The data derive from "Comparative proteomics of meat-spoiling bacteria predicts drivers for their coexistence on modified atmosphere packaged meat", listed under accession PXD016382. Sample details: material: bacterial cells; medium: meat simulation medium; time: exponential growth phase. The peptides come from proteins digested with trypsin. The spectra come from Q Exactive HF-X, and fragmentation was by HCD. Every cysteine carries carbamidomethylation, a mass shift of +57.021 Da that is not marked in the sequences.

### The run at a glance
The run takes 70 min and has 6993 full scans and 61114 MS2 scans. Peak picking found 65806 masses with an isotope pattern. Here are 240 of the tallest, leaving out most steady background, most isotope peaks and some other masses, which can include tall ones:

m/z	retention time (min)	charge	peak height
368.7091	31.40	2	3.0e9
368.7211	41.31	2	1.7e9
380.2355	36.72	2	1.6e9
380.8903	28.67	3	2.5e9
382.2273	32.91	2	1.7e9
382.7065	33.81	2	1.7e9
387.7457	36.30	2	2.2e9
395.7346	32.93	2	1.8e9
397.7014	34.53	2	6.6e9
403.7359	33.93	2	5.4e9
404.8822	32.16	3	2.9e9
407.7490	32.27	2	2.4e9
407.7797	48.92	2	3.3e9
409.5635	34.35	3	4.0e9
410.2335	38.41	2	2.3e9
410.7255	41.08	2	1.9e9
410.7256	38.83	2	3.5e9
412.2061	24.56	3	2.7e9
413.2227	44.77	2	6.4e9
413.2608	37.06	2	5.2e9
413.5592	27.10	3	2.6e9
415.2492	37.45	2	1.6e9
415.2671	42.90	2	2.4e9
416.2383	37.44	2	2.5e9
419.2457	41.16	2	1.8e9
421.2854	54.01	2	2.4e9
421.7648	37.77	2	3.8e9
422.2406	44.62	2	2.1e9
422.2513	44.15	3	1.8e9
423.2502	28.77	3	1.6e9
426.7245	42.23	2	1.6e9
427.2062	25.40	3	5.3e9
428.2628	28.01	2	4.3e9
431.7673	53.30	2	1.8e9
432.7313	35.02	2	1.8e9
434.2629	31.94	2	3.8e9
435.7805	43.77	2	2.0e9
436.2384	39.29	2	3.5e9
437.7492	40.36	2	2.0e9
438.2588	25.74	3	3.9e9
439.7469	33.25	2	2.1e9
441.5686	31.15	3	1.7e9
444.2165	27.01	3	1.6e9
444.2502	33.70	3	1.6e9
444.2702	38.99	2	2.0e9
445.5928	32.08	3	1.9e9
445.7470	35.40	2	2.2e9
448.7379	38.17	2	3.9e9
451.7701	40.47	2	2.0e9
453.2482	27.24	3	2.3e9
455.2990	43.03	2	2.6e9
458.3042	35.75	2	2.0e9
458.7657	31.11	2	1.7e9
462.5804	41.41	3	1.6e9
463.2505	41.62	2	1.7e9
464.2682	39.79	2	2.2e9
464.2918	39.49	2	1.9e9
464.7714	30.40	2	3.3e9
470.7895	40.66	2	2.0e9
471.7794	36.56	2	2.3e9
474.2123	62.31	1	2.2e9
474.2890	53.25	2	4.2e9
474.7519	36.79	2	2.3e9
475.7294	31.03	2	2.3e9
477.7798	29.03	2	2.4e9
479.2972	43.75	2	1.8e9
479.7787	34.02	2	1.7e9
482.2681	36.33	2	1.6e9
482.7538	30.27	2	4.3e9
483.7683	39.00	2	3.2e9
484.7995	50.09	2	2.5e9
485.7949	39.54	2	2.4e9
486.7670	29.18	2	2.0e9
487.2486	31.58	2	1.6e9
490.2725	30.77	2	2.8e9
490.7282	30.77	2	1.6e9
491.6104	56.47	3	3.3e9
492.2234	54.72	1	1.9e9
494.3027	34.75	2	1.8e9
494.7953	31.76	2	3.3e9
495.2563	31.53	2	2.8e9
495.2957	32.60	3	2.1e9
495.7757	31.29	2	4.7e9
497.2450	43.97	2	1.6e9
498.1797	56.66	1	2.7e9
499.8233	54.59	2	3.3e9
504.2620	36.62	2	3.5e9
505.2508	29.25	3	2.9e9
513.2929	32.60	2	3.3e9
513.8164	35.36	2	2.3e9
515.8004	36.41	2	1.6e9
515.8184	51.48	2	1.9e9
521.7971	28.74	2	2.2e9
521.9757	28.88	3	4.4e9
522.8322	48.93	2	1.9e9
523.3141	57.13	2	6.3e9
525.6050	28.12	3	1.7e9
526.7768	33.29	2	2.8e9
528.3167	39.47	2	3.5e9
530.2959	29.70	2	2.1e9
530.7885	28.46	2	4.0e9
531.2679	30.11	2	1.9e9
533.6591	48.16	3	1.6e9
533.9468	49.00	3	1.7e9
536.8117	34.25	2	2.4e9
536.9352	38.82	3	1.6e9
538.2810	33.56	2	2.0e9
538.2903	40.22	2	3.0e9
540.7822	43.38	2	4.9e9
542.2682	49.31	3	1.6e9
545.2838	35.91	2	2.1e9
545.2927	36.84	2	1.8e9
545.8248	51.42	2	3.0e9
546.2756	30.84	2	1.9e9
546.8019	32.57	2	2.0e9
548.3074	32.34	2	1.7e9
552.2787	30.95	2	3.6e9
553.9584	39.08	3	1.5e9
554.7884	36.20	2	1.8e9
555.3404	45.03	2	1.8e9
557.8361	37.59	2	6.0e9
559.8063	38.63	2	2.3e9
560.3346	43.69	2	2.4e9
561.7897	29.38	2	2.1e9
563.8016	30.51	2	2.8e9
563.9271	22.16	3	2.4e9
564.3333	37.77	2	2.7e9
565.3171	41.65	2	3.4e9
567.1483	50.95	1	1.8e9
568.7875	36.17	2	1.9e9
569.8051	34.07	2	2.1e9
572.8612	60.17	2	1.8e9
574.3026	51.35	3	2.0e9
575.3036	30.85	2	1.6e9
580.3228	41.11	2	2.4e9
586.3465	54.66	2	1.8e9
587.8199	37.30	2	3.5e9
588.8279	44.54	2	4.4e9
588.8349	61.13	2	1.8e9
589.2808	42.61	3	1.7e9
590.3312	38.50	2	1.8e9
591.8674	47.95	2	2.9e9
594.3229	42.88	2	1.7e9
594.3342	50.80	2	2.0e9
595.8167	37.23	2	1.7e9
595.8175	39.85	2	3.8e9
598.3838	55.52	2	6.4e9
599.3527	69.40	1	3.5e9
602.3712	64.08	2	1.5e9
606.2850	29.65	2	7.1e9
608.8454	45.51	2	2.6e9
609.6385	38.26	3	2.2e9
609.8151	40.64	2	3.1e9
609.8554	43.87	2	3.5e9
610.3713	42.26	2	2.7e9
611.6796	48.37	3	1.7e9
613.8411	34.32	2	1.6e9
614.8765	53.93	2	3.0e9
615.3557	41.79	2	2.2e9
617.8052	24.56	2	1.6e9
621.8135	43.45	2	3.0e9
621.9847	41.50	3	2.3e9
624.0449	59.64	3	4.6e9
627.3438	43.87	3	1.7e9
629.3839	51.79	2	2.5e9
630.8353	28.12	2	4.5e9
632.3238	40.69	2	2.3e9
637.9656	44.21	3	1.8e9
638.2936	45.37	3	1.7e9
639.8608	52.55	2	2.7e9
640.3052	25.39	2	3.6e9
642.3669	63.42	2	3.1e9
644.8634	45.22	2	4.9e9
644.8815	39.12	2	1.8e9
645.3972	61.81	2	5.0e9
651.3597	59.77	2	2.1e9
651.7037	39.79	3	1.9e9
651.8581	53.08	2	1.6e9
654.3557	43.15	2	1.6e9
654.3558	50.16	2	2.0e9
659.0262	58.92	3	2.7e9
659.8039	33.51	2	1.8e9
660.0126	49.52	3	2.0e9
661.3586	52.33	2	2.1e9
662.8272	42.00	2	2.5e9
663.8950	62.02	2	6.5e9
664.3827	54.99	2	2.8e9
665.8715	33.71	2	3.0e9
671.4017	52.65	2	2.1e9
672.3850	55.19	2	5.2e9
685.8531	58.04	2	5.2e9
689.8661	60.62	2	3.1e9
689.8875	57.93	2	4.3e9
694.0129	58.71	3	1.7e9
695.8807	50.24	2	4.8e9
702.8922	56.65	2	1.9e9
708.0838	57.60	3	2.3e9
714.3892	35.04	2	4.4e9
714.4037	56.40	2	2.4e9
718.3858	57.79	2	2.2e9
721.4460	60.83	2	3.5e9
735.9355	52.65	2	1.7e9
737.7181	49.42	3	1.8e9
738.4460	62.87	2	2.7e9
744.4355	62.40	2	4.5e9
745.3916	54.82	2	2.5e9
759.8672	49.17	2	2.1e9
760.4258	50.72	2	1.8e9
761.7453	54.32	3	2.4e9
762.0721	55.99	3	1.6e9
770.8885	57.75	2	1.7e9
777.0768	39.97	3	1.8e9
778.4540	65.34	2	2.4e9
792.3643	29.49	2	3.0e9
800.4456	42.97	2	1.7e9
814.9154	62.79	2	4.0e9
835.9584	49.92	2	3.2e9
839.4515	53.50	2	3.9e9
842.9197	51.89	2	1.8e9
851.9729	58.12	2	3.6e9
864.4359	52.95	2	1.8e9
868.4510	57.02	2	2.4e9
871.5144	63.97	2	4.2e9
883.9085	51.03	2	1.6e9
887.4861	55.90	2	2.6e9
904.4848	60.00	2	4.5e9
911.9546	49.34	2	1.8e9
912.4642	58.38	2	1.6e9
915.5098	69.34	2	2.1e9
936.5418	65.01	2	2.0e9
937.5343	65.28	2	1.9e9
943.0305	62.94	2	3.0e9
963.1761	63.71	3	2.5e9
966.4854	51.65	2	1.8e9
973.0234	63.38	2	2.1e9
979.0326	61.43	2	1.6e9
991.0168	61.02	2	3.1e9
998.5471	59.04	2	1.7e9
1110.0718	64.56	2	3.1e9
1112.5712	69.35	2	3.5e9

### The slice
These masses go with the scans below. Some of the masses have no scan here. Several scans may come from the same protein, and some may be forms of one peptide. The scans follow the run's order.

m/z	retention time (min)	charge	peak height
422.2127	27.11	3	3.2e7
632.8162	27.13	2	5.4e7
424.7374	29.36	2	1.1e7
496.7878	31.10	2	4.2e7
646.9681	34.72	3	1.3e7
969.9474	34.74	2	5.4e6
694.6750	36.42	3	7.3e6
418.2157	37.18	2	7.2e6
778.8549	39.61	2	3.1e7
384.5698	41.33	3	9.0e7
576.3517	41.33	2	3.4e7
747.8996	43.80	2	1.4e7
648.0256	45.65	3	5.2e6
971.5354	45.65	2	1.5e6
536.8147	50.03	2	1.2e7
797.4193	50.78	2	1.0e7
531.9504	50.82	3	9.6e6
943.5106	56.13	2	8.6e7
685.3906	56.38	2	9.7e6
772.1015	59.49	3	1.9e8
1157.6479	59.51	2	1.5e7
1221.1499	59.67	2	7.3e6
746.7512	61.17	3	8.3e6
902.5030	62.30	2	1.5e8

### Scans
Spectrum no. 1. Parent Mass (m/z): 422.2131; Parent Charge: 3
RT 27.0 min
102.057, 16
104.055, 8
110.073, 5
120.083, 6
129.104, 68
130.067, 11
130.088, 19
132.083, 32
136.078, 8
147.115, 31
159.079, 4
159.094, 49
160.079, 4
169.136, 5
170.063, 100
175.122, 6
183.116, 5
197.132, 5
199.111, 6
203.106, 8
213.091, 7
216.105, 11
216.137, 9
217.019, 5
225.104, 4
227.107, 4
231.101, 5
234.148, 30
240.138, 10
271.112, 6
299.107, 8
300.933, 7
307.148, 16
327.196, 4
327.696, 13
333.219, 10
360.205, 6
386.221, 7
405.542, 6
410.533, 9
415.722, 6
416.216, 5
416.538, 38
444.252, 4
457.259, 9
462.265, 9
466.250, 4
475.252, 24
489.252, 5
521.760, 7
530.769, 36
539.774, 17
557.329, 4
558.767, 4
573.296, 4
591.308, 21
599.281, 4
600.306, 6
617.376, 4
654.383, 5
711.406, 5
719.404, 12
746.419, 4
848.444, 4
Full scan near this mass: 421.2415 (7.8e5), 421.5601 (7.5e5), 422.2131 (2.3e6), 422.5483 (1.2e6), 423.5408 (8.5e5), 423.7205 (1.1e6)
Peptide: WETEKEEVSK
Est. probability: 99%
Ions assigned:
- immonium E, 102.057
- y1-H2O, 129.104
- y1-NH3, 130.088
- y1, 147.115
- immonium W, 159.094
- int(ET-CO), 203.106
- int(ET-H2O), 213.091
- y2-H2O, 216.137
- int(ET), 231.101
- y2, 234.148
- y3, 333.219
- y6^2, 360.205
- y7-H2O^2, 415.722
- y7-NH3^2, 416.216
- parent-NH3^3, 416.538
- y4-H2O, 444.252
- y4, 462.265
- y8-H2O^2, 466.250
- y8^2, 475.252
- y9-H2O^2, 530.769
- y9^2, 539.774
- y5-H2O, 573.296
- y5, 591.308
- y6, 719.404
- y7, 848.444

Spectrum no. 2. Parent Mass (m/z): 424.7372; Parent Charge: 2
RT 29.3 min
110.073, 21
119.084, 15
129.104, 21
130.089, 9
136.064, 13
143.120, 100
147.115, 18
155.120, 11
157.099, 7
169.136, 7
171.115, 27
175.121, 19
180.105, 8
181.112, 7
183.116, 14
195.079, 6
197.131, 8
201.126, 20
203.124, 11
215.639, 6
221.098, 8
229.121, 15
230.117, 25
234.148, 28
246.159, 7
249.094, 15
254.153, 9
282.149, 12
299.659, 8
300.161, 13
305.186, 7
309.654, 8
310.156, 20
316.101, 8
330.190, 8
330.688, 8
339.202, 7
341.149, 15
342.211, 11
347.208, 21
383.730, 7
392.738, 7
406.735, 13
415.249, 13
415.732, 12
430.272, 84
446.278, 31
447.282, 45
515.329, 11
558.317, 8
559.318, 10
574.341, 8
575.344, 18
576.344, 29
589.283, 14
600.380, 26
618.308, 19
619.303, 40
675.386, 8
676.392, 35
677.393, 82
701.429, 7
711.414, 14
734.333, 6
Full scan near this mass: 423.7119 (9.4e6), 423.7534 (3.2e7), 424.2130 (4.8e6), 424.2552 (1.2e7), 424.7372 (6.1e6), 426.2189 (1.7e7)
Peptide: M[+15.9949]TGIPVSK
Est. probability: 99%
Ions assigned:
- y1-H2O, 129.104
- y1-NH3, 130.089
- y1, 147.115
- y4^2, 215.639
- a2, 221.098
- y2, 234.148
- b2, 249.094
- y7-H2O^2, 342.211
- parent-CH4SO^2, 392.738
- parent-H2O^2, 415.732
- y4, 430.272
- y6, 600.380
- y7, 701.429
Apparently also in the isolation window: GITQVTAR, charge 2, m/z 423.25; its peaks: b2 171.115, y1 175.121, y2 246.159, y3 347.208, y4 446.278, y5 574.341, y6 675.386

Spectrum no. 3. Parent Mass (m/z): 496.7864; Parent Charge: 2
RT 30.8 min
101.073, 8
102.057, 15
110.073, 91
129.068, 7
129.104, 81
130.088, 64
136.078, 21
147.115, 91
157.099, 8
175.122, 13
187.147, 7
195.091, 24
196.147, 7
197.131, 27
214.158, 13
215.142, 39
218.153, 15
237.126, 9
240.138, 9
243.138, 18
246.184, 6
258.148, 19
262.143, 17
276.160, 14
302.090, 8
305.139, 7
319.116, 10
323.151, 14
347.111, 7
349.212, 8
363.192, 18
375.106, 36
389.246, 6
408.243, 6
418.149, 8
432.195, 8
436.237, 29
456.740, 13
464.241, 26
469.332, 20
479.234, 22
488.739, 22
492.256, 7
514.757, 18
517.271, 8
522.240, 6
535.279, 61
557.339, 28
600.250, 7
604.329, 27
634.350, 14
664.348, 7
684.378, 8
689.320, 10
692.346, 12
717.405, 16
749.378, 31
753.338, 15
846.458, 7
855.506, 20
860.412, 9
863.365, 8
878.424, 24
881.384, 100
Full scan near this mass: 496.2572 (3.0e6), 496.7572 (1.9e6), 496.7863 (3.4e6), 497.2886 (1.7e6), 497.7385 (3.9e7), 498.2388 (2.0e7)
Peptide: HGQIPALEK
Est. probability: 99%
Ions assigned:
- immonium Q, 101.073
- immonium E, 102.057
- immonium H, 110.073
- y1-H2O, 129.104
- y1-NH3, 130.088
- y1, 147.115
- b2, 195.091
- y2-H2O, 258.148
- y2, 276.160
- b3-H2O, 305.139
- b3, 323.151
- y3, 389.246
- a4, 408.243
- b4, 436.237
- y5, 557.339
- b6, 604.329
- b8, 846.458
- y8, 855.506

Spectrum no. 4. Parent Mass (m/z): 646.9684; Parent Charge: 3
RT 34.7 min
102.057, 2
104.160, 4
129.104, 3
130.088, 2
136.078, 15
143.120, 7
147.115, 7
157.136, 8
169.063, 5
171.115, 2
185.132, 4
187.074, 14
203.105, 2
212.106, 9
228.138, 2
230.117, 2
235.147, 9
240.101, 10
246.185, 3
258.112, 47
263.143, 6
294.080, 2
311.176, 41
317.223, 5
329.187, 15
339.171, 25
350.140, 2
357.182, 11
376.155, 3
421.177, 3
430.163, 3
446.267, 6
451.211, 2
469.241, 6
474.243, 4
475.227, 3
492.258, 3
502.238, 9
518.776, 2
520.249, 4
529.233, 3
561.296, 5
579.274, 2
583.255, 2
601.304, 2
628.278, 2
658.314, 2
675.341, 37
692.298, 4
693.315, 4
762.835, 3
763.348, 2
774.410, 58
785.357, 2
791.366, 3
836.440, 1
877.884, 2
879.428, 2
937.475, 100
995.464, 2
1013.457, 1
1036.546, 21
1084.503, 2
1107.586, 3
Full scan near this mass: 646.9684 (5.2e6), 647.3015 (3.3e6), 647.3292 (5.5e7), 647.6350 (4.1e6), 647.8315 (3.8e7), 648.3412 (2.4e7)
Peptide: ALTEGNQTELNSHLHCD
Est. probability: 60%
Ions assigned:
- a2, 157.136
- b2, 185.132
- y2, 294.080
- y13^2, 762.835
- y15^2, 877.884

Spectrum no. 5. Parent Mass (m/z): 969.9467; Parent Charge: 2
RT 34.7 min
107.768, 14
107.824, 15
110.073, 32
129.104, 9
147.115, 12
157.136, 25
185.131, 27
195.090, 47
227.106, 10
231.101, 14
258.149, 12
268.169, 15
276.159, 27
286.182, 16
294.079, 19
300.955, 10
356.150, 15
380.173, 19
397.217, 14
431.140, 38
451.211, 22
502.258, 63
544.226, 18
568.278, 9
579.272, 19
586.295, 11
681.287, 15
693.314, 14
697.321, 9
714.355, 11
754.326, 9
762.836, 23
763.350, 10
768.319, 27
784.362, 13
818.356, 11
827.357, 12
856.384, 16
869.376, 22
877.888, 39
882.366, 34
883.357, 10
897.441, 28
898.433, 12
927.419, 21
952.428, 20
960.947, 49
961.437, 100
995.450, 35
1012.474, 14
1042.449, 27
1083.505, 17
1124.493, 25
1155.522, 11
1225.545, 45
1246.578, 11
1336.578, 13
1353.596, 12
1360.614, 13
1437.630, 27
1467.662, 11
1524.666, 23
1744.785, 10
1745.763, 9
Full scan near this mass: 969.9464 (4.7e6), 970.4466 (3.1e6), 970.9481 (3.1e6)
Peptide: ALTEGNQTELNSHLHCD
Est. probability: 99%
Ions assigned:
- immonium H, 110.073
- a2, 157.136
- b2, 185.131
- int(TE), 231.101
- b3-H2O, 268.169
- b3, 286.182
- y2, 294.079
- b4-H2O, 397.217
- y3, 431.140
- y4, 544.226
- b6-H2O, 568.278
- b6, 586.295
- y5, 681.287
- b7-NH3, 697.321
- b7, 714.355
- y13-NH3^2, 754.326
- y13^2, 762.836
- y6, 768.319
- y14-H2O^2, 818.356
- y14^2, 827.357
- y15-NH3^2, 869.376
- y15^2, 877.888
- y7, 882.366
- b9-NH3, 927.419
- parent-H2O^2, 960.947
- parent-NH3^2, 961.437
- y8, 995.450
- y9, 1124.493
- y10, 1225.545
- y11-NH3, 1336.578
- y11, 1353.596
- y12, 1467.662
- y13, 1524.666

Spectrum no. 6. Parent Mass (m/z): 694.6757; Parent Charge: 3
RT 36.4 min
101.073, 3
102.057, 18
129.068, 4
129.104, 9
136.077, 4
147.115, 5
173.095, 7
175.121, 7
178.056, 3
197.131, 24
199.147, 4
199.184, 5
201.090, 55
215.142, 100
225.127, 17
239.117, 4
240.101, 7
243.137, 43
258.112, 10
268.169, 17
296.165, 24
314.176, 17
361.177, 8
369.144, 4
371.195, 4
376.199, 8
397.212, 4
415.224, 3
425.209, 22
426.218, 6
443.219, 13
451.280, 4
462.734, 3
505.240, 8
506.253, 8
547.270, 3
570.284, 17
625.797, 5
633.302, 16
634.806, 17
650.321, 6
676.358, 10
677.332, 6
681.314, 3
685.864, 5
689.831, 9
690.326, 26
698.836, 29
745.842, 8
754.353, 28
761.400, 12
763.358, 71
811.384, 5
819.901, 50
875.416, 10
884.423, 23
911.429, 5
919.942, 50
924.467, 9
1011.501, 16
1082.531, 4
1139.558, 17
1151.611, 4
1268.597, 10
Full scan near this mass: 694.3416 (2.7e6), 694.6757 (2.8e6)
Peptide: ELAEIEQEGASYKQENSR isolated at M+1
Est. probability: 99%
Ions assigned:
- immonium Q, 101.073
- a1, 102.057
- int(GA), 129.068
- immonium Y, 136.077
- int(AE-CO), 173.095
- y1, 175.121
- int(AE), 201.090
- a2, 215.142
- b2-H2O, 225.127
- int(EQ-H2O), 240.101
- b2, 243.137
- int(EQ), 258.112
- b3-H2O, 296.165
- b3, 314.176
- int(IEQ), 371.195
- y3, 376.199
- a4, 415.224
- b4-H2O, 425.209
- b4, 443.219
- y7^2, 462.734
- y4, 505.240
- y8^2, 506.253
- y10^2, 570.284
- y11-H2O^2, 625.797
- y5, 633.302
- y11^2, 634.806
- y12-H2O^2, 689.831
- y12-NH3^2, 690.326
- y12^2, 698.836
- y13-H2O^2, 754.353
- y6, 761.400
- y13^2, 763.358
- y14-NH3^2, 811.384
- y14^2, 819.901
- y15-H2O^2, 875.416
- y15^2, 884.423
- y16-NH3^2, 911.429
- y16^2, 919.942
- y7, 924.467
- y8, 1011.501
- y9, 1082.531
- y10, 1139.558
- y11, 1268.597

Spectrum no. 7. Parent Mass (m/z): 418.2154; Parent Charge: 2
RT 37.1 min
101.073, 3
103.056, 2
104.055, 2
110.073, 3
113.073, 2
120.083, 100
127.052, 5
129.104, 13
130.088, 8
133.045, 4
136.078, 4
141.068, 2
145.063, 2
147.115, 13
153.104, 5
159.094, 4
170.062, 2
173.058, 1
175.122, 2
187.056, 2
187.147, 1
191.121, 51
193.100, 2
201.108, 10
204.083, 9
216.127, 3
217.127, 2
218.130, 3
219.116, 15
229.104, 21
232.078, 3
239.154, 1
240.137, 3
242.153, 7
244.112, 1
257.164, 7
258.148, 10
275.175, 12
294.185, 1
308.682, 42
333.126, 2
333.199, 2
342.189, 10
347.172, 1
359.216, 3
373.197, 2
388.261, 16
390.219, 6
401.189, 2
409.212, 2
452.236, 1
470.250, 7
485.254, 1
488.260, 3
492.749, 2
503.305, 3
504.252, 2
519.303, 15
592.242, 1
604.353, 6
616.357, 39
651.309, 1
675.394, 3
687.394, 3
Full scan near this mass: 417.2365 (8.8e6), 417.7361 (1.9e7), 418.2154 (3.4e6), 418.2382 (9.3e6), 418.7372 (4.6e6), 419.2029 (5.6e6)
Peptide: CATLGWK
Est. probability: 90%
Ions assigned:
- y1-H2O, 129.104
- y1-NH3, 130.088
- a1, 133.045
- y1, 147.115
- immonium W, 159.094
- a2, 204.083
- b2, 232.078
- b3, 333.126
- y2, 333.199
- y3, 390.219
- parent-H2O^2, 409.212
- y4, 503.305
- y5, 604.353
- y6, 675.394
Apparently also in the isolation window: FAPMIQK, charge 2, m/z 417.74; its peaks: b2 219.116, y2 275.175, y3 388.261, y4 519.303, y5 616.357, y6 687.394

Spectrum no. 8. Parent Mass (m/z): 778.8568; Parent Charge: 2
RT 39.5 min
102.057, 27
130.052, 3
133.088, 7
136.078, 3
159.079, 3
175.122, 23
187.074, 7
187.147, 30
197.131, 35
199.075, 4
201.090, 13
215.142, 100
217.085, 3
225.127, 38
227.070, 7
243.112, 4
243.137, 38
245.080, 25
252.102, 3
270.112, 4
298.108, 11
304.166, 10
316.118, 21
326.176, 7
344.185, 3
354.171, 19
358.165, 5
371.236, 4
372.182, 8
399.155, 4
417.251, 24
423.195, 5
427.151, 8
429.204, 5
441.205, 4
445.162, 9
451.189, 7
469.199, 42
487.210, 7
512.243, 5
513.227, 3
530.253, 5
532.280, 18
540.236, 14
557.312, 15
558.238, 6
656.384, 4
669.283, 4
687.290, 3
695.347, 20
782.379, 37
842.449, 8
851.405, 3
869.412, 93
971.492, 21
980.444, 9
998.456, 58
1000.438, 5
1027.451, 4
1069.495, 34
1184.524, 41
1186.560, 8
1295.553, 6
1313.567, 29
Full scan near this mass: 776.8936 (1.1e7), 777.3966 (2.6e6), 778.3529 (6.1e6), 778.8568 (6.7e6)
Peptide: ELEDAESSYDLER isolated at M+1
Est. probability: 99%
Ions assigned:
- a1, 102.057
- immonium Y, 136.078
- int(DA-CO), 159.079
- y1, 175.122
- int(DA), 187.074
- int(ES-H2O), 199.075
- int(AE), 201.090
- a2, 215.142
- int(ES), 217.085
- b2-H2O, 225.127
- int(ED-H2O), 227.070
- b2, 243.137
- int(ED), 245.080
- int(EDA-H2O), 298.108
- y2, 304.166
- int(EDA), 316.118
- a3, 344.185
- b3-H2O, 354.171
- int(LED), 358.165
- b3, 372.182
- y3, 417.251
- int(LEDA), 429.204
- int(EDAE), 445.162
- b4-H2O, 469.199
- b4, 487.210
- y4, 532.280
- b5-H2O, 540.236
- b6-H2O, 669.283
- b6, 687.290
- y5, 695.347
- y6, 782.379
- y7-H2O, 851.405
- y7, 869.412
- y8-H2O, 980.444
- y8, 998.456
- y9, 1069.495
- y10, 1184.524
- y11-H2O, 1295.553
- y11, 1313.567

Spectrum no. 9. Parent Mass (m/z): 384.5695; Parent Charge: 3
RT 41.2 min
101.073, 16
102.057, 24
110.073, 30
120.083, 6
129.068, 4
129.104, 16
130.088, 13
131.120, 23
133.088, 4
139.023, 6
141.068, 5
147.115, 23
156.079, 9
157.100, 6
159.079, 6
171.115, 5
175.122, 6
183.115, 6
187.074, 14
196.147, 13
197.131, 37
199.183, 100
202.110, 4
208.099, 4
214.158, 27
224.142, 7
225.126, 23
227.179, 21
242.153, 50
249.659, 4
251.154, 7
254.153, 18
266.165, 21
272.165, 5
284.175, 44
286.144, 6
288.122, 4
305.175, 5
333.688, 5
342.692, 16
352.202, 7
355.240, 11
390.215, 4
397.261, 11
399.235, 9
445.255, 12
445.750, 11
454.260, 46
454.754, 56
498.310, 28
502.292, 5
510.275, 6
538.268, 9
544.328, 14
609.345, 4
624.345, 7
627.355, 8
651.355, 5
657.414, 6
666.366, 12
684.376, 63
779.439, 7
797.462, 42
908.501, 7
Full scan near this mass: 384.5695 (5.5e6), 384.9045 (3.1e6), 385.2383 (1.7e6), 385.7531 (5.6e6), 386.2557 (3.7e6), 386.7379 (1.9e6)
Peptide: LLQLGETLHK
Est. probability: 99%
Ions assigned:
- immonium Q, 101.073
- immonium E, 102.057
- immonium H, 110.073
- y1-H2O, 129.104
- y1-NH3, 130.088
- y1, 147.115
- int(GE-CO), 159.079
- int(LG), 171.115
- int(GE), 187.074
- a2, 199.183
- int(LQ-CO), 214.158
- b2, 227.179
- int(LQ), 242.153
- y4^2, 249.659
- int(LH), 251.154
- y2-H2O, 266.165
- y2, 284.175
- int(GET), 288.122
- y5-H2O^2, 305.175
- y6-H2O^2, 333.688
- y6^2, 342.692
- int(TLH), 352.202
- b3, 355.240
- y3, 397.261
- y7^2, 399.235
- y8-H2O^2, 454.260
- y8-NH3^2, 454.754
- y4, 498.310
- y5-H2O, 609.345
- y5, 627.355
- y6-H2O, 666.366
- y6, 684.376
- y7, 797.462
- y8-NH3, 908.501

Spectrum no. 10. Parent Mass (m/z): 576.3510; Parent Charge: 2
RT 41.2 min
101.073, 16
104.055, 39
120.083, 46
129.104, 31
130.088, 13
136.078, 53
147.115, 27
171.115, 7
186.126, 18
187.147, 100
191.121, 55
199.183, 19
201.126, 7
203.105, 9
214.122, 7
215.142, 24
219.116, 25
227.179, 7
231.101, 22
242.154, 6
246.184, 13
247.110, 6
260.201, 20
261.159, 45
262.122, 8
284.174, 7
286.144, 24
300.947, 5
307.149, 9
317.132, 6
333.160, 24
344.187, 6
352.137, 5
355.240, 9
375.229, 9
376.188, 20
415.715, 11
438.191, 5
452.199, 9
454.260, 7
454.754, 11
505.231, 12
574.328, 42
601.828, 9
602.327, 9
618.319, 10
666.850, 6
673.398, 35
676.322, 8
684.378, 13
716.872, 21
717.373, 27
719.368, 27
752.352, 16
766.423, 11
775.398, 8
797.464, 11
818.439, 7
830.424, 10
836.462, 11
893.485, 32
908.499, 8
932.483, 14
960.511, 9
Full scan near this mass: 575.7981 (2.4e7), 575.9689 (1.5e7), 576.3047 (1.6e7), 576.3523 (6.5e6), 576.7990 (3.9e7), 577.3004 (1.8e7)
The same neutral mass as scan 9, in a different charge state and at about the same time. Recurring here: that scan's b2, b3, y1, y2, y6 and y7.
Peptide: LLQLGETLHK
Est. probability: 90%
Ions assigned:
- immonium Q, 101.073
- y1-H2O, 129.104
- y1-NH3, 130.088
- y1, 147.115
- a2, 199.183
- b2, 227.179
- y2, 284.174
- b3, 355.240
- y8-H2O^2, 454.260
- y8-NH3^2, 454.754
- y6, 684.378
- y7, 797.464
- y8-NH3, 908.499
Apparently also in the isolation window: AGMGYVGAADLK, charge 2, m/z 576.80; its peaks: y2 260.201, b4 317.132, y3 375.229, y6 574.328, y7 673.398, y8 836.462, y9 893.485

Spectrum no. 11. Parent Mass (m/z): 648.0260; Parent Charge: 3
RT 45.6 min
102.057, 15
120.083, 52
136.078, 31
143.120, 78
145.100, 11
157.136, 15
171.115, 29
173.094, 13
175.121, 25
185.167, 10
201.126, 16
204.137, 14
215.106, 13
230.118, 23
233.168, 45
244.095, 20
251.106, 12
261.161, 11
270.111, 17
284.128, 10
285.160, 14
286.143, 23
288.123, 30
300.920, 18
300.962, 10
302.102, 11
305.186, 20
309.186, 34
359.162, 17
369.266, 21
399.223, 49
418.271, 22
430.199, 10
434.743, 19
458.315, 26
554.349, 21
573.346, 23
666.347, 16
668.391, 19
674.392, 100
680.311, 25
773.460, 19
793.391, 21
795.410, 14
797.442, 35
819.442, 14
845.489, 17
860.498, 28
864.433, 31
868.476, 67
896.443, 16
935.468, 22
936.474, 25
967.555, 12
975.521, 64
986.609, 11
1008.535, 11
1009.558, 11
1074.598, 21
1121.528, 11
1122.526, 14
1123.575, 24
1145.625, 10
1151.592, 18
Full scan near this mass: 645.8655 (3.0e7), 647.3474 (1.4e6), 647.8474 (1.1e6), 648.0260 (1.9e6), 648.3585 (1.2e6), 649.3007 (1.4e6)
Peptide: RVIGQNEAVDSVTDAVIR
Est. probability: 99%
Ions assigned:
- immonium E, 102.057
- b2-NH3^2, 120.083
- y1, 175.121
- int(TDA-H2O), 270.111
- int(AVD), 286.143
- int(TDA), 288.123
- b3, 369.266
- b7^2, 399.223
- b8^2, 434.743
- y4, 458.315
- b5, 554.349
- y5, 573.346
- b6, 668.391
- y6, 674.392
- y7, 773.460
- b7, 797.442
- y8, 860.498
- b8, 868.476
- b9, 967.555
- y9, 975.521
- y10, 1074.598
- y11, 1145.625
- b11-H2O, 1151.592

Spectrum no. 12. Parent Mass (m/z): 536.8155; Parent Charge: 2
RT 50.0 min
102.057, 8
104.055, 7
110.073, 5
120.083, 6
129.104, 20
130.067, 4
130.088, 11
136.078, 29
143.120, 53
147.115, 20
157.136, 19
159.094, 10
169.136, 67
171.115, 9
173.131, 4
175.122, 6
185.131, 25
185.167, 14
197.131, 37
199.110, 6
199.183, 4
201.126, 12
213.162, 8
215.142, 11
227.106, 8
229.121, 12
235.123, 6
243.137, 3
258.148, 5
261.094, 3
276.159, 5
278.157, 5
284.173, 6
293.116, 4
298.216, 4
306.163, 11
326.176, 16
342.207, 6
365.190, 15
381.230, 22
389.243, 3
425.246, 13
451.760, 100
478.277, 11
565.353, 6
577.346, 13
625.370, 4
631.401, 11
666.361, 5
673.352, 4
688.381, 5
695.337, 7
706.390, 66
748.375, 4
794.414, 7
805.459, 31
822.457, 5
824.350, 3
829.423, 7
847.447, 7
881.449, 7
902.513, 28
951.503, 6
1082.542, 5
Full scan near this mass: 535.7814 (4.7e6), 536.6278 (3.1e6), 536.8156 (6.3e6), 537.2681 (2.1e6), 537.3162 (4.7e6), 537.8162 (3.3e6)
Peptide: GIPVEVISMK
Est. probability: 99%
Ions assigned:
- immonium E, 102.057
- immonium M, 104.055
- y1-H2O, 129.104
- y1-NH3, 130.088
- a2, 143.120
- y1, 147.115
- int(PV-CO), 169.136
- b2, 171.115
- int(IS-CO), 173.131
- int(VI-CO), 185.167
- int(PV), 197.131
- int(IS), 201.126
- int(VI), 213.162
- int(VE), 229.121
- y2, 278.157
- int(PVE), 326.176
- int(EVI), 342.207
- y3, 365.190
- int(PVEV), 425.246
- y8^2, 451.760
- y4, 478.277
- y5, 577.346
- y6-H2O, 688.381
- y6, 706.390
- y7, 805.459
- y8, 902.513

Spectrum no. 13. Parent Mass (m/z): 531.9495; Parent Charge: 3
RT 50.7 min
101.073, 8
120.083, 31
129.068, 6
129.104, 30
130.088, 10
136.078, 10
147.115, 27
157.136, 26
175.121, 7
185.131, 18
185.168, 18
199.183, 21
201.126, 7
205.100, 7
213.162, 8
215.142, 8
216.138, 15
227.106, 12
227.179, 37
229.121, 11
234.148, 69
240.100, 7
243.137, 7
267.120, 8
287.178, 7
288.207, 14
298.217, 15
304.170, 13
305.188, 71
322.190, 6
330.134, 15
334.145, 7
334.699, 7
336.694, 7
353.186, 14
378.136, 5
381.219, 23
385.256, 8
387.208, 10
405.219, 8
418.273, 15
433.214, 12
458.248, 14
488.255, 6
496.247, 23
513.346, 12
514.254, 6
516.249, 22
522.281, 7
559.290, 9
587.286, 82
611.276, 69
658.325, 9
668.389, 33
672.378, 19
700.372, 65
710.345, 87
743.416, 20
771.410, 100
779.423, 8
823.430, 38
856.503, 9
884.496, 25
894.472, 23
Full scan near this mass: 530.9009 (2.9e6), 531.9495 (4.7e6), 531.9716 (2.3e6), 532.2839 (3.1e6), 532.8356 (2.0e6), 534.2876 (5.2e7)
Peptide: TREEALALVDDFSK
Est. probability: 99%
Ions assigned:
- immonium F, 120.083
- y1-H2O, 129.104
- y1-NH3, 130.088
- y1, 147.115
- int(AL-CO), 157.136
- int(AL), 185.131
- int(LV-CO), 185.168
- int(LV), 213.162
- y2-H2O, 216.138
- y2, 234.148
- int(LAL), 298.217
- int(EEA), 330.134
- int(DDF), 378.136
- y3, 381.219
- b3, 387.208
- a4, 488.255
- y4, 496.247
- b4, 516.249
- a5, 559.290
- b5, 587.286
- y5, 611.276
- a6, 672.378
- b6, 700.372
- y6, 710.345
- a7, 743.416
- b7, 771.410
- y7, 823.430
- a8, 856.503
- b8, 884.496
- y8, 894.472

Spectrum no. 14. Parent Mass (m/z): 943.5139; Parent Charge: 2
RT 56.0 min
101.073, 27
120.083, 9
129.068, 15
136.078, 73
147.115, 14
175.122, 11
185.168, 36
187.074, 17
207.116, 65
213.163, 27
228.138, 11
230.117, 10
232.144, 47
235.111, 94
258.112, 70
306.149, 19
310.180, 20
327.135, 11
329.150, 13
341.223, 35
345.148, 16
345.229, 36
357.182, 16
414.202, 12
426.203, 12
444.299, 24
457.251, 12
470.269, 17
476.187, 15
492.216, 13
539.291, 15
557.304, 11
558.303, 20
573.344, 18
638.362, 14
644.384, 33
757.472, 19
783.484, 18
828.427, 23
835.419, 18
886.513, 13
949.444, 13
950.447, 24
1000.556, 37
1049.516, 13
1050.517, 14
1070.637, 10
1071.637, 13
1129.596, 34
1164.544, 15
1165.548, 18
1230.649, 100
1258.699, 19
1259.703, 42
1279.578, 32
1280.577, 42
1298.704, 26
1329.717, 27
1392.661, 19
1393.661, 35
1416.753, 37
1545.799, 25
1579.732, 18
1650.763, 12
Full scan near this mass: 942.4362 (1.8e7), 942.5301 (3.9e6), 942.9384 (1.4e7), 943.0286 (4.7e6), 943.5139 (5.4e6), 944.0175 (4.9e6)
Peptide: LVQESVTENEIAEVIGR
Est. probability: 99%
Ions assigned:
- immonium Q, 101.073
- y1, 175.122
- a2, 185.168
- b2, 213.163
- y2, 232.144
- int(QES-H2O), 327.135
- b3, 341.223
- int(QES), 345.148
- y3, 345.229
- int(VQE), 357.182
- y4, 444.299
- b4, 470.269
- b5-H2O, 539.291
- b5, 557.304
- y5, 573.344
- b6-H2O, 638.362
- y6, 644.384
- y7, 757.472
- y15-H2O^2, 828.427
- y8, 886.513
- y9, 1000.556
- y10, 1129.596
- y11, 1230.649
- y12, 1329.717
- y13, 1416.753
- y14, 1545.799

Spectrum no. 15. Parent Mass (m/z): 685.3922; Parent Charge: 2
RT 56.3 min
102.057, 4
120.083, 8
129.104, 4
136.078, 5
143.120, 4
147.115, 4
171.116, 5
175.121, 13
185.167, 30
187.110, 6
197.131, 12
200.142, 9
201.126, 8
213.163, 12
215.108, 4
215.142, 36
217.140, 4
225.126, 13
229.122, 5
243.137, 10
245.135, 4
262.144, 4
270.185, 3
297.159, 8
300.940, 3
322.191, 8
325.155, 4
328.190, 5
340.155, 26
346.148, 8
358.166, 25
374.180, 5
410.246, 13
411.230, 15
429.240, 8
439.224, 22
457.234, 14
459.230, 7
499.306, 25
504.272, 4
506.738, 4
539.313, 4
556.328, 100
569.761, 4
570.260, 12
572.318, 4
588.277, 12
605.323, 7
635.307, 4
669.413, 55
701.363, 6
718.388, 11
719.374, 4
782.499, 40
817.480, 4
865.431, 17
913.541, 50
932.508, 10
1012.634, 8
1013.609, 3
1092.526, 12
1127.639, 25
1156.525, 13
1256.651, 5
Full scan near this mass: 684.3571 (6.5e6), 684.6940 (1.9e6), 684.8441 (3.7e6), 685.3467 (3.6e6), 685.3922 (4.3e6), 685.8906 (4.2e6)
Peptide: EIDVMLLGPQVR
Est. probability: 99%
Ions assigned:
- a1, 102.057
- int(LG-CO), 143.120
- int(LG), 171.116
- y1, 175.121
- int(DV-CO), 187.110
- int(ID-CO), 201.126
- int(DV), 215.108
- a2, 215.142
- int(ML-CO), 217.140
- b2-H2O, 225.126
- int(ID), 229.122
- b2, 243.137
- int(ML), 245.135
- int(IDV), 328.190
- b3-H2O, 340.155
- int(DVM), 346.148
- b3, 358.166
- a4, 429.240
- b4-H2O, 439.224
- b4, 457.234
- int(IDVM), 459.230
- y4, 499.306
- y5, 556.328
- b5, 588.277
- y6, 669.413
- b6, 701.363
- y7, 782.499
- y8, 913.541
- y10, 1127.639

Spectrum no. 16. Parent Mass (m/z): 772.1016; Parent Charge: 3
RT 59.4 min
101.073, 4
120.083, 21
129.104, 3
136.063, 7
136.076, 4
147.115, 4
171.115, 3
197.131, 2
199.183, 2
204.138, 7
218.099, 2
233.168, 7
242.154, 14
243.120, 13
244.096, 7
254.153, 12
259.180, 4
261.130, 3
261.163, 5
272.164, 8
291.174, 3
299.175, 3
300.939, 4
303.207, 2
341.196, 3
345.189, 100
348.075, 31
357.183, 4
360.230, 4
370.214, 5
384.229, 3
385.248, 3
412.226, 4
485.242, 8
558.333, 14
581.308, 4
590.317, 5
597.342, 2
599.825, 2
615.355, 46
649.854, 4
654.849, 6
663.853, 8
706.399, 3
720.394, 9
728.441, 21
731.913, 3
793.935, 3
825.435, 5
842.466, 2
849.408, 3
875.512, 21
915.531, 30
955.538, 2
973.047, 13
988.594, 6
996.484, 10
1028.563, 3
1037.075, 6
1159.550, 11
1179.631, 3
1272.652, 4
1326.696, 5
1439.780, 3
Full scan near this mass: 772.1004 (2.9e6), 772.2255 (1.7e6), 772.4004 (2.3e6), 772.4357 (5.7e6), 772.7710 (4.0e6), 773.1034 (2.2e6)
Peptide: AGLQDPSRPLGSFLFLGPTGVGK
Est. probability: 99%
Ions assigned:
- a2, 101.073
- immonium F, 120.083
- y1-H2O, 129.104
- y1, 147.115
- int(GL), 171.115
- y2, 204.138
- int(FL-CO), 233.168
- b3, 242.154
- int(QD), 244.096
- int(FL), 261.163
- y7-H2O^2, 299.175
- y3, 303.207
- int(PSR), 341.196
- int(LQD), 357.183
- y4, 360.230
- b4, 370.214
- int(PTGVG), 412.226
- b5, 485.242
- y6, 558.333
- b12-H2O^2, 581.308
- b12^2, 590.317
- y7-H2O, 597.342
- y7, 615.355
- b13-H2O^2, 654.849
- b13^2, 663.853
- b14^2, 720.394
- y8, 728.441
- b15^2, 793.935
- b8, 825.435
- y9, 875.512
- y18^2, 915.531
- y19^2, 973.047
- y10, 988.594
- y20-NH3^2, 1028.563
- y20^2, 1037.075
- b12, 1179.631
- b13, 1326.696
- b14, 1439.780
Apparently also in the isolation window: GTILYFEDMDIVK, charge 2, m/z 772.39; its peaks: b3 272.164, b4 385.248, y8 996.484, y9 1159.550

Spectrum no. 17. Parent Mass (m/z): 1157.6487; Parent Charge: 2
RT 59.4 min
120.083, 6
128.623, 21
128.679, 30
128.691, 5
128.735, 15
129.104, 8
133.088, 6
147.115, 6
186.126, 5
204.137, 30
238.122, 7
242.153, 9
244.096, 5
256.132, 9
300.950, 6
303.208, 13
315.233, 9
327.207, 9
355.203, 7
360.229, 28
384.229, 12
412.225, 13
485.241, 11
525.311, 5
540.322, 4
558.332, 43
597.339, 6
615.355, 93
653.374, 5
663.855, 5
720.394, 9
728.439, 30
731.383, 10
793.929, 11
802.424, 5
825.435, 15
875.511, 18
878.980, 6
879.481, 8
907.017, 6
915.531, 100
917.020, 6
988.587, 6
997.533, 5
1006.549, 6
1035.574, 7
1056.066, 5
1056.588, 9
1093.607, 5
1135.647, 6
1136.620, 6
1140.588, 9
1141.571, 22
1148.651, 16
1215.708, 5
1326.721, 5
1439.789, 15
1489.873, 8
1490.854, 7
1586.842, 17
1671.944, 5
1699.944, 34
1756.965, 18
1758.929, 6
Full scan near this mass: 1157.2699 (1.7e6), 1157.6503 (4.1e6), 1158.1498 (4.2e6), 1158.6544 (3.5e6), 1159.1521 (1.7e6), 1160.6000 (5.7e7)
Same neutral mass as scan 16, at another charge and at about the same time. Shared peaks include that scan's y3, y4, y6, y7, y8, y9, y10 and y18^2.
Peptide: AGLQDPSRPLGSFLFLGPTGVGK
Est. probability: 99%
Ions assigned:
- immonium F, 120.083
- y1-H2O, 129.104
- y1, 147.115
- y2-H2O, 186.126
- y2, 204.137
- int(GPT-H2O), 238.122
- b3, 242.153
- int(QD), 244.096
- int(GPT), 256.132
- y3, 303.208
- int(PLGS), 355.203
- y4, 360.229
- int(PTGVG), 412.225
- b5, 485.241
- y6-H2O, 540.322
- y6, 558.332
- y7-H2O, 597.339
- y7, 615.355
- b13^2, 663.855
- b14^2, 720.394
- y8, 728.439
- b15^2, 793.929
- b8, 825.435
- y9, 875.511
- b17^2, 878.980
- b17^2 iso1, 879.481
- y18-NH3^2, 907.017
- y18^2, 915.531
- y10, 988.587
- b20-H2O^2, 997.533
- b20^2, 1006.549
- b10, 1035.574
- y21^2, 1093.607
- parent-H2O^2, 1148.651
- b14, 1439.789
- y15, 1489.873
- b15, 1586.842
- a16, 1671.944
- b16, 1699.944
- b17, 1756.965

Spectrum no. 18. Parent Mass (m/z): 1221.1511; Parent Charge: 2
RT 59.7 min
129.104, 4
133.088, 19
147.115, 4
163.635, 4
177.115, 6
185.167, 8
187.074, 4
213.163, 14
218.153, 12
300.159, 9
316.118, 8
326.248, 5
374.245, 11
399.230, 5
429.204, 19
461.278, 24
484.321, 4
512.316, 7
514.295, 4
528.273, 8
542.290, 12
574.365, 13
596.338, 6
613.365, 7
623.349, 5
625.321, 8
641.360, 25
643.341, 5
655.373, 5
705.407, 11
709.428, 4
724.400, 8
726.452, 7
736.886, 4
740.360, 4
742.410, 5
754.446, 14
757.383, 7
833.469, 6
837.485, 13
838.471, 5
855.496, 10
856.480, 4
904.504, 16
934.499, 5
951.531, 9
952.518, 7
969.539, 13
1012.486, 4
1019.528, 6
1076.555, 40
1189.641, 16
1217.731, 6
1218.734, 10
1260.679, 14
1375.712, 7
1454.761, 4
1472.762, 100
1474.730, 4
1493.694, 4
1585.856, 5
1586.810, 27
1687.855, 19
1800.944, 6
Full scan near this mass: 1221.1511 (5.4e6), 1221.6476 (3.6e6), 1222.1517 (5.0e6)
Peptide: LVLGEELTNPDALGDAQMLSGVAK
Est. probability: 99%
Ions assigned:
- y1-H2O, 129.104
- y1, 147.115
- a2, 185.167
- int(GE), 187.074
- b2, 213.163
- y2, 218.153
- int(LGE), 300.159
- int(GEE), 316.118
- b3, 326.248
- y4, 374.245
- int(VLGE), 399.230
- int(LGEE), 429.204
- y5, 461.278
- a5, 484.321
- b5, 512.316
- y6, 574.365
- a6, 613.365
- b6-H2O, 623.349
- b6, 641.360
- y7, 705.407
- a7, 726.452
- y15^2, 736.886
- b7, 754.446
- y8, 833.469
- b8-H2O, 837.485
- b8, 855.496
- y9, 904.504
- b9-H2O, 951.531
- b9-NH3, 952.518
- b9, 969.539
- y10, 1019.528
- y11, 1076.555
- y12, 1189.641
- y13, 1260.679
- y14, 1375.712
- y15-H2O, 1454.761
- y15, 1472.762
- y16, 1586.810
- y17, 1687.855
- y18, 1800.944

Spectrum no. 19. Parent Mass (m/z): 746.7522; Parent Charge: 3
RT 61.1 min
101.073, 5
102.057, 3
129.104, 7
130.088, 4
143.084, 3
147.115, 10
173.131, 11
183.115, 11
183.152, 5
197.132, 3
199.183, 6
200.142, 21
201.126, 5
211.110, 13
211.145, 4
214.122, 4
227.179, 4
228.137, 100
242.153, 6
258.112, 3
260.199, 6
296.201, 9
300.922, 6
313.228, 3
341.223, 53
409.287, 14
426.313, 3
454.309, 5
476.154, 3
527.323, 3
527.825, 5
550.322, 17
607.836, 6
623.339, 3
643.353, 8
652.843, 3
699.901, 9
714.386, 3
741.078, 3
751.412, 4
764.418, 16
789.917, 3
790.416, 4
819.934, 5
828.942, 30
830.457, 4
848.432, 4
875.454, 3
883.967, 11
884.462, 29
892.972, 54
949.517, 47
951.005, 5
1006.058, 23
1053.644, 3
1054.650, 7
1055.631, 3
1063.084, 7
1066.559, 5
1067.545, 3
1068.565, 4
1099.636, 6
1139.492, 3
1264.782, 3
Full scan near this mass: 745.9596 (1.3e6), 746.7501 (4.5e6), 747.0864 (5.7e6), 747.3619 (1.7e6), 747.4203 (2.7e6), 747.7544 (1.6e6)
Peptide: LNLLQEELADLREQANQLK
Est. probability: 99%
Ions assigned:
- immonium Q, 101.073
- immonium E, 102.057
- y1-H2O, 129.104
- y1-NH3, 130.088
- y1, 147.115
- int(LL-CO), 199.183
- a2, 200.142
- b2-NH3, 211.110
- int(LL), 227.179
- b2, 228.137
- int(LQ), 242.153
- int(QE), 258.112
- y2, 260.199
- a3, 313.228
- b3, 341.223
- a4, 426.313
- b4, 454.309
- y9^2, 550.322
- y10^2, 607.836
- y11^2, 643.353
- y12^2, 699.901
- parent-NH3^3, 741.078
- y13^2, 764.418
- y14-H2O^2, 819.934
- y14^2, 828.942
- y15-H2O^2, 883.967
- y15-NH3^2, 884.462
- y15^2, 892.972
- y16^2, 949.517
- y17^2, 1006.058
- y18^2, 1063.084
- y9, 1099.636

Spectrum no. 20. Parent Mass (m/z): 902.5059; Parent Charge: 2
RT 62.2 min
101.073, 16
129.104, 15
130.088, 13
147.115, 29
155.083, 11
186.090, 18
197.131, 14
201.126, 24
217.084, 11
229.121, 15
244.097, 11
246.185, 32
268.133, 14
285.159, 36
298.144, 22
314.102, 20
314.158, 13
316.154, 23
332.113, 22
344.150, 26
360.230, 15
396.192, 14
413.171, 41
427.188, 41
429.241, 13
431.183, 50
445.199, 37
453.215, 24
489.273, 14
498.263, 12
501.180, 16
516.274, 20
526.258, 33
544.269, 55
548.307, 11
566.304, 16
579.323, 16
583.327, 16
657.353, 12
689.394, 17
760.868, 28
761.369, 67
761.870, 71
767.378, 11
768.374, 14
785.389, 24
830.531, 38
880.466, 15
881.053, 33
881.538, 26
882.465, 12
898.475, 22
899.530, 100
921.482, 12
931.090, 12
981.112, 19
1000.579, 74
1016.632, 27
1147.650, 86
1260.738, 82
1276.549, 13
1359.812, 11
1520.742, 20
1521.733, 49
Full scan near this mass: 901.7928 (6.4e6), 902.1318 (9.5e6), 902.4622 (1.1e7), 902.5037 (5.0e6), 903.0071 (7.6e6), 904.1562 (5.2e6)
Peptide: IDDTVLFTPLSLENVK
Est. probability: 99%
Ions assigned:
- y1-H2O, 129.104
- y1-NH3, 130.088
- y1, 147.115
- a2, 201.126
- int(DT), 217.084
- b2, 229.121
- int(EN), 244.097
- y2, 246.185
- int(DDT-H2O), 314.102
- a3, 316.154
- int(DDT), 332.113
- b3, 344.150
- y3, 360.230
- b4-H2O, 427.188
- int(DTVL), 429.241
- int(DDTV), 431.183
- b4, 445.199
- y4, 489.273
- a5, 516.274
- b5-H2O, 526.258
- b5, 544.269
- b6, 657.353
- y6, 689.394
- y8, 899.530
- y9, 1000.579
- y10, 1147.650
- y11, 1260.738
- y12, 1359.812

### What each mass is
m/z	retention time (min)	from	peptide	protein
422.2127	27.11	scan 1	WETEKEEVSK	clpB
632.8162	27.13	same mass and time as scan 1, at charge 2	WETEKEEVSK	clpB
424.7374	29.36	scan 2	M[+15.9949]TGIPVSK	clpB
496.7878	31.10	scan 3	HGQIPALEK	clpB
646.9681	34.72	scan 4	ALTEGNQTELNSHLHCD (uncertain)	SUF system NifU family Fe-S cluster assembly protein (A0A2R8A2B4), if the peptide is right
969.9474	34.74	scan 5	ALTEGNQTELNSHLHCD	SUF system NifU family Fe-S cluster assembly protein (A0A2R8A2B4)
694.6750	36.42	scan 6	ELAEIEQEGASYKQENSR isolated at M+1	clpB
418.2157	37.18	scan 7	CATLGWK	SUF system NifU family Fe-S cluster assembly protein (A0A2R8A2B4)
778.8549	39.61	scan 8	ELEDAESSYDLER isolated at M+1	clpB
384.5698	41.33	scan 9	LLQLGETLHK	clpB
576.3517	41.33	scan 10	LLQLGETLHK	clpB
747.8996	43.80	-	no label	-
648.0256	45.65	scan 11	RVIGQNEAVDSVTDAVIR	clpB
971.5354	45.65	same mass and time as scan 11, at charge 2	RVIGQNEAVDSVTDAVIR	clpB
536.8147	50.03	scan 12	GIPVEVISMK	PTS sugar transporter subunit IIB (A0A5F0N5G3)
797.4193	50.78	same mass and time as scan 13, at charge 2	TREEALALVDDFSK	SUF system NifU family Fe-S cluster assembly protein (A0A2R8A2B4)
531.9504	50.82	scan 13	TREEALALVDDFSK	SUF system NifU family Fe-S cluster assembly protein (A0A2R8A2B4)
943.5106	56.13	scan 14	LVQESVTENEIAEVIGR	clpB
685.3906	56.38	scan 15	EIDVMLLGPQVR	PTS sugar transporter subunit IIB (A0A5F0N5G3)
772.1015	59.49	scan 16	AGLQDPSRPLGSFLFLGPTGVGK	clpB
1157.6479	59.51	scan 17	AGLQDPSRPLGSFLFLGPTGVGK	clpB
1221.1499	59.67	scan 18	LVLGEELTNPDALGDAQMLSGVAK	SUF system NifU family Fe-S cluster assembly protein (A0A2R8A2B4)
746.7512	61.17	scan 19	LNLLQEELADLREQANQLK	clpB
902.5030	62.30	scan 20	IDDTVLFTPLSLENVK	clpB

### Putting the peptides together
- Scans 1, 2, 3, 6, 8, 9, 10, 11, 14, 16, 17, 19 and 20: 11 peptides of Chaperone protein ClpB (clpB, A0A5F0MCG8). These scans cover residues 443-461, 464-473, 487-499, 505-556, 565-592, 595-617 and 765-780 of its 877 residues.
- Scans 5, 7, 13 and 18: 4 peptides of SUF system NifU family Fe-S cluster assembly protein (MX635_10150, A0A2R8A2B4). These scans cover residues 84-121, 128-134 and 139-155 of its 155 residues. Scan 4 may belong here too.
- Scans 12 and 15: 2 peptides of PTS sugar transporter subunit IIB (CKN69_01835, A0A5F0N5G3). These scans cover residues 52-63 and 77-86 of its 107 residues.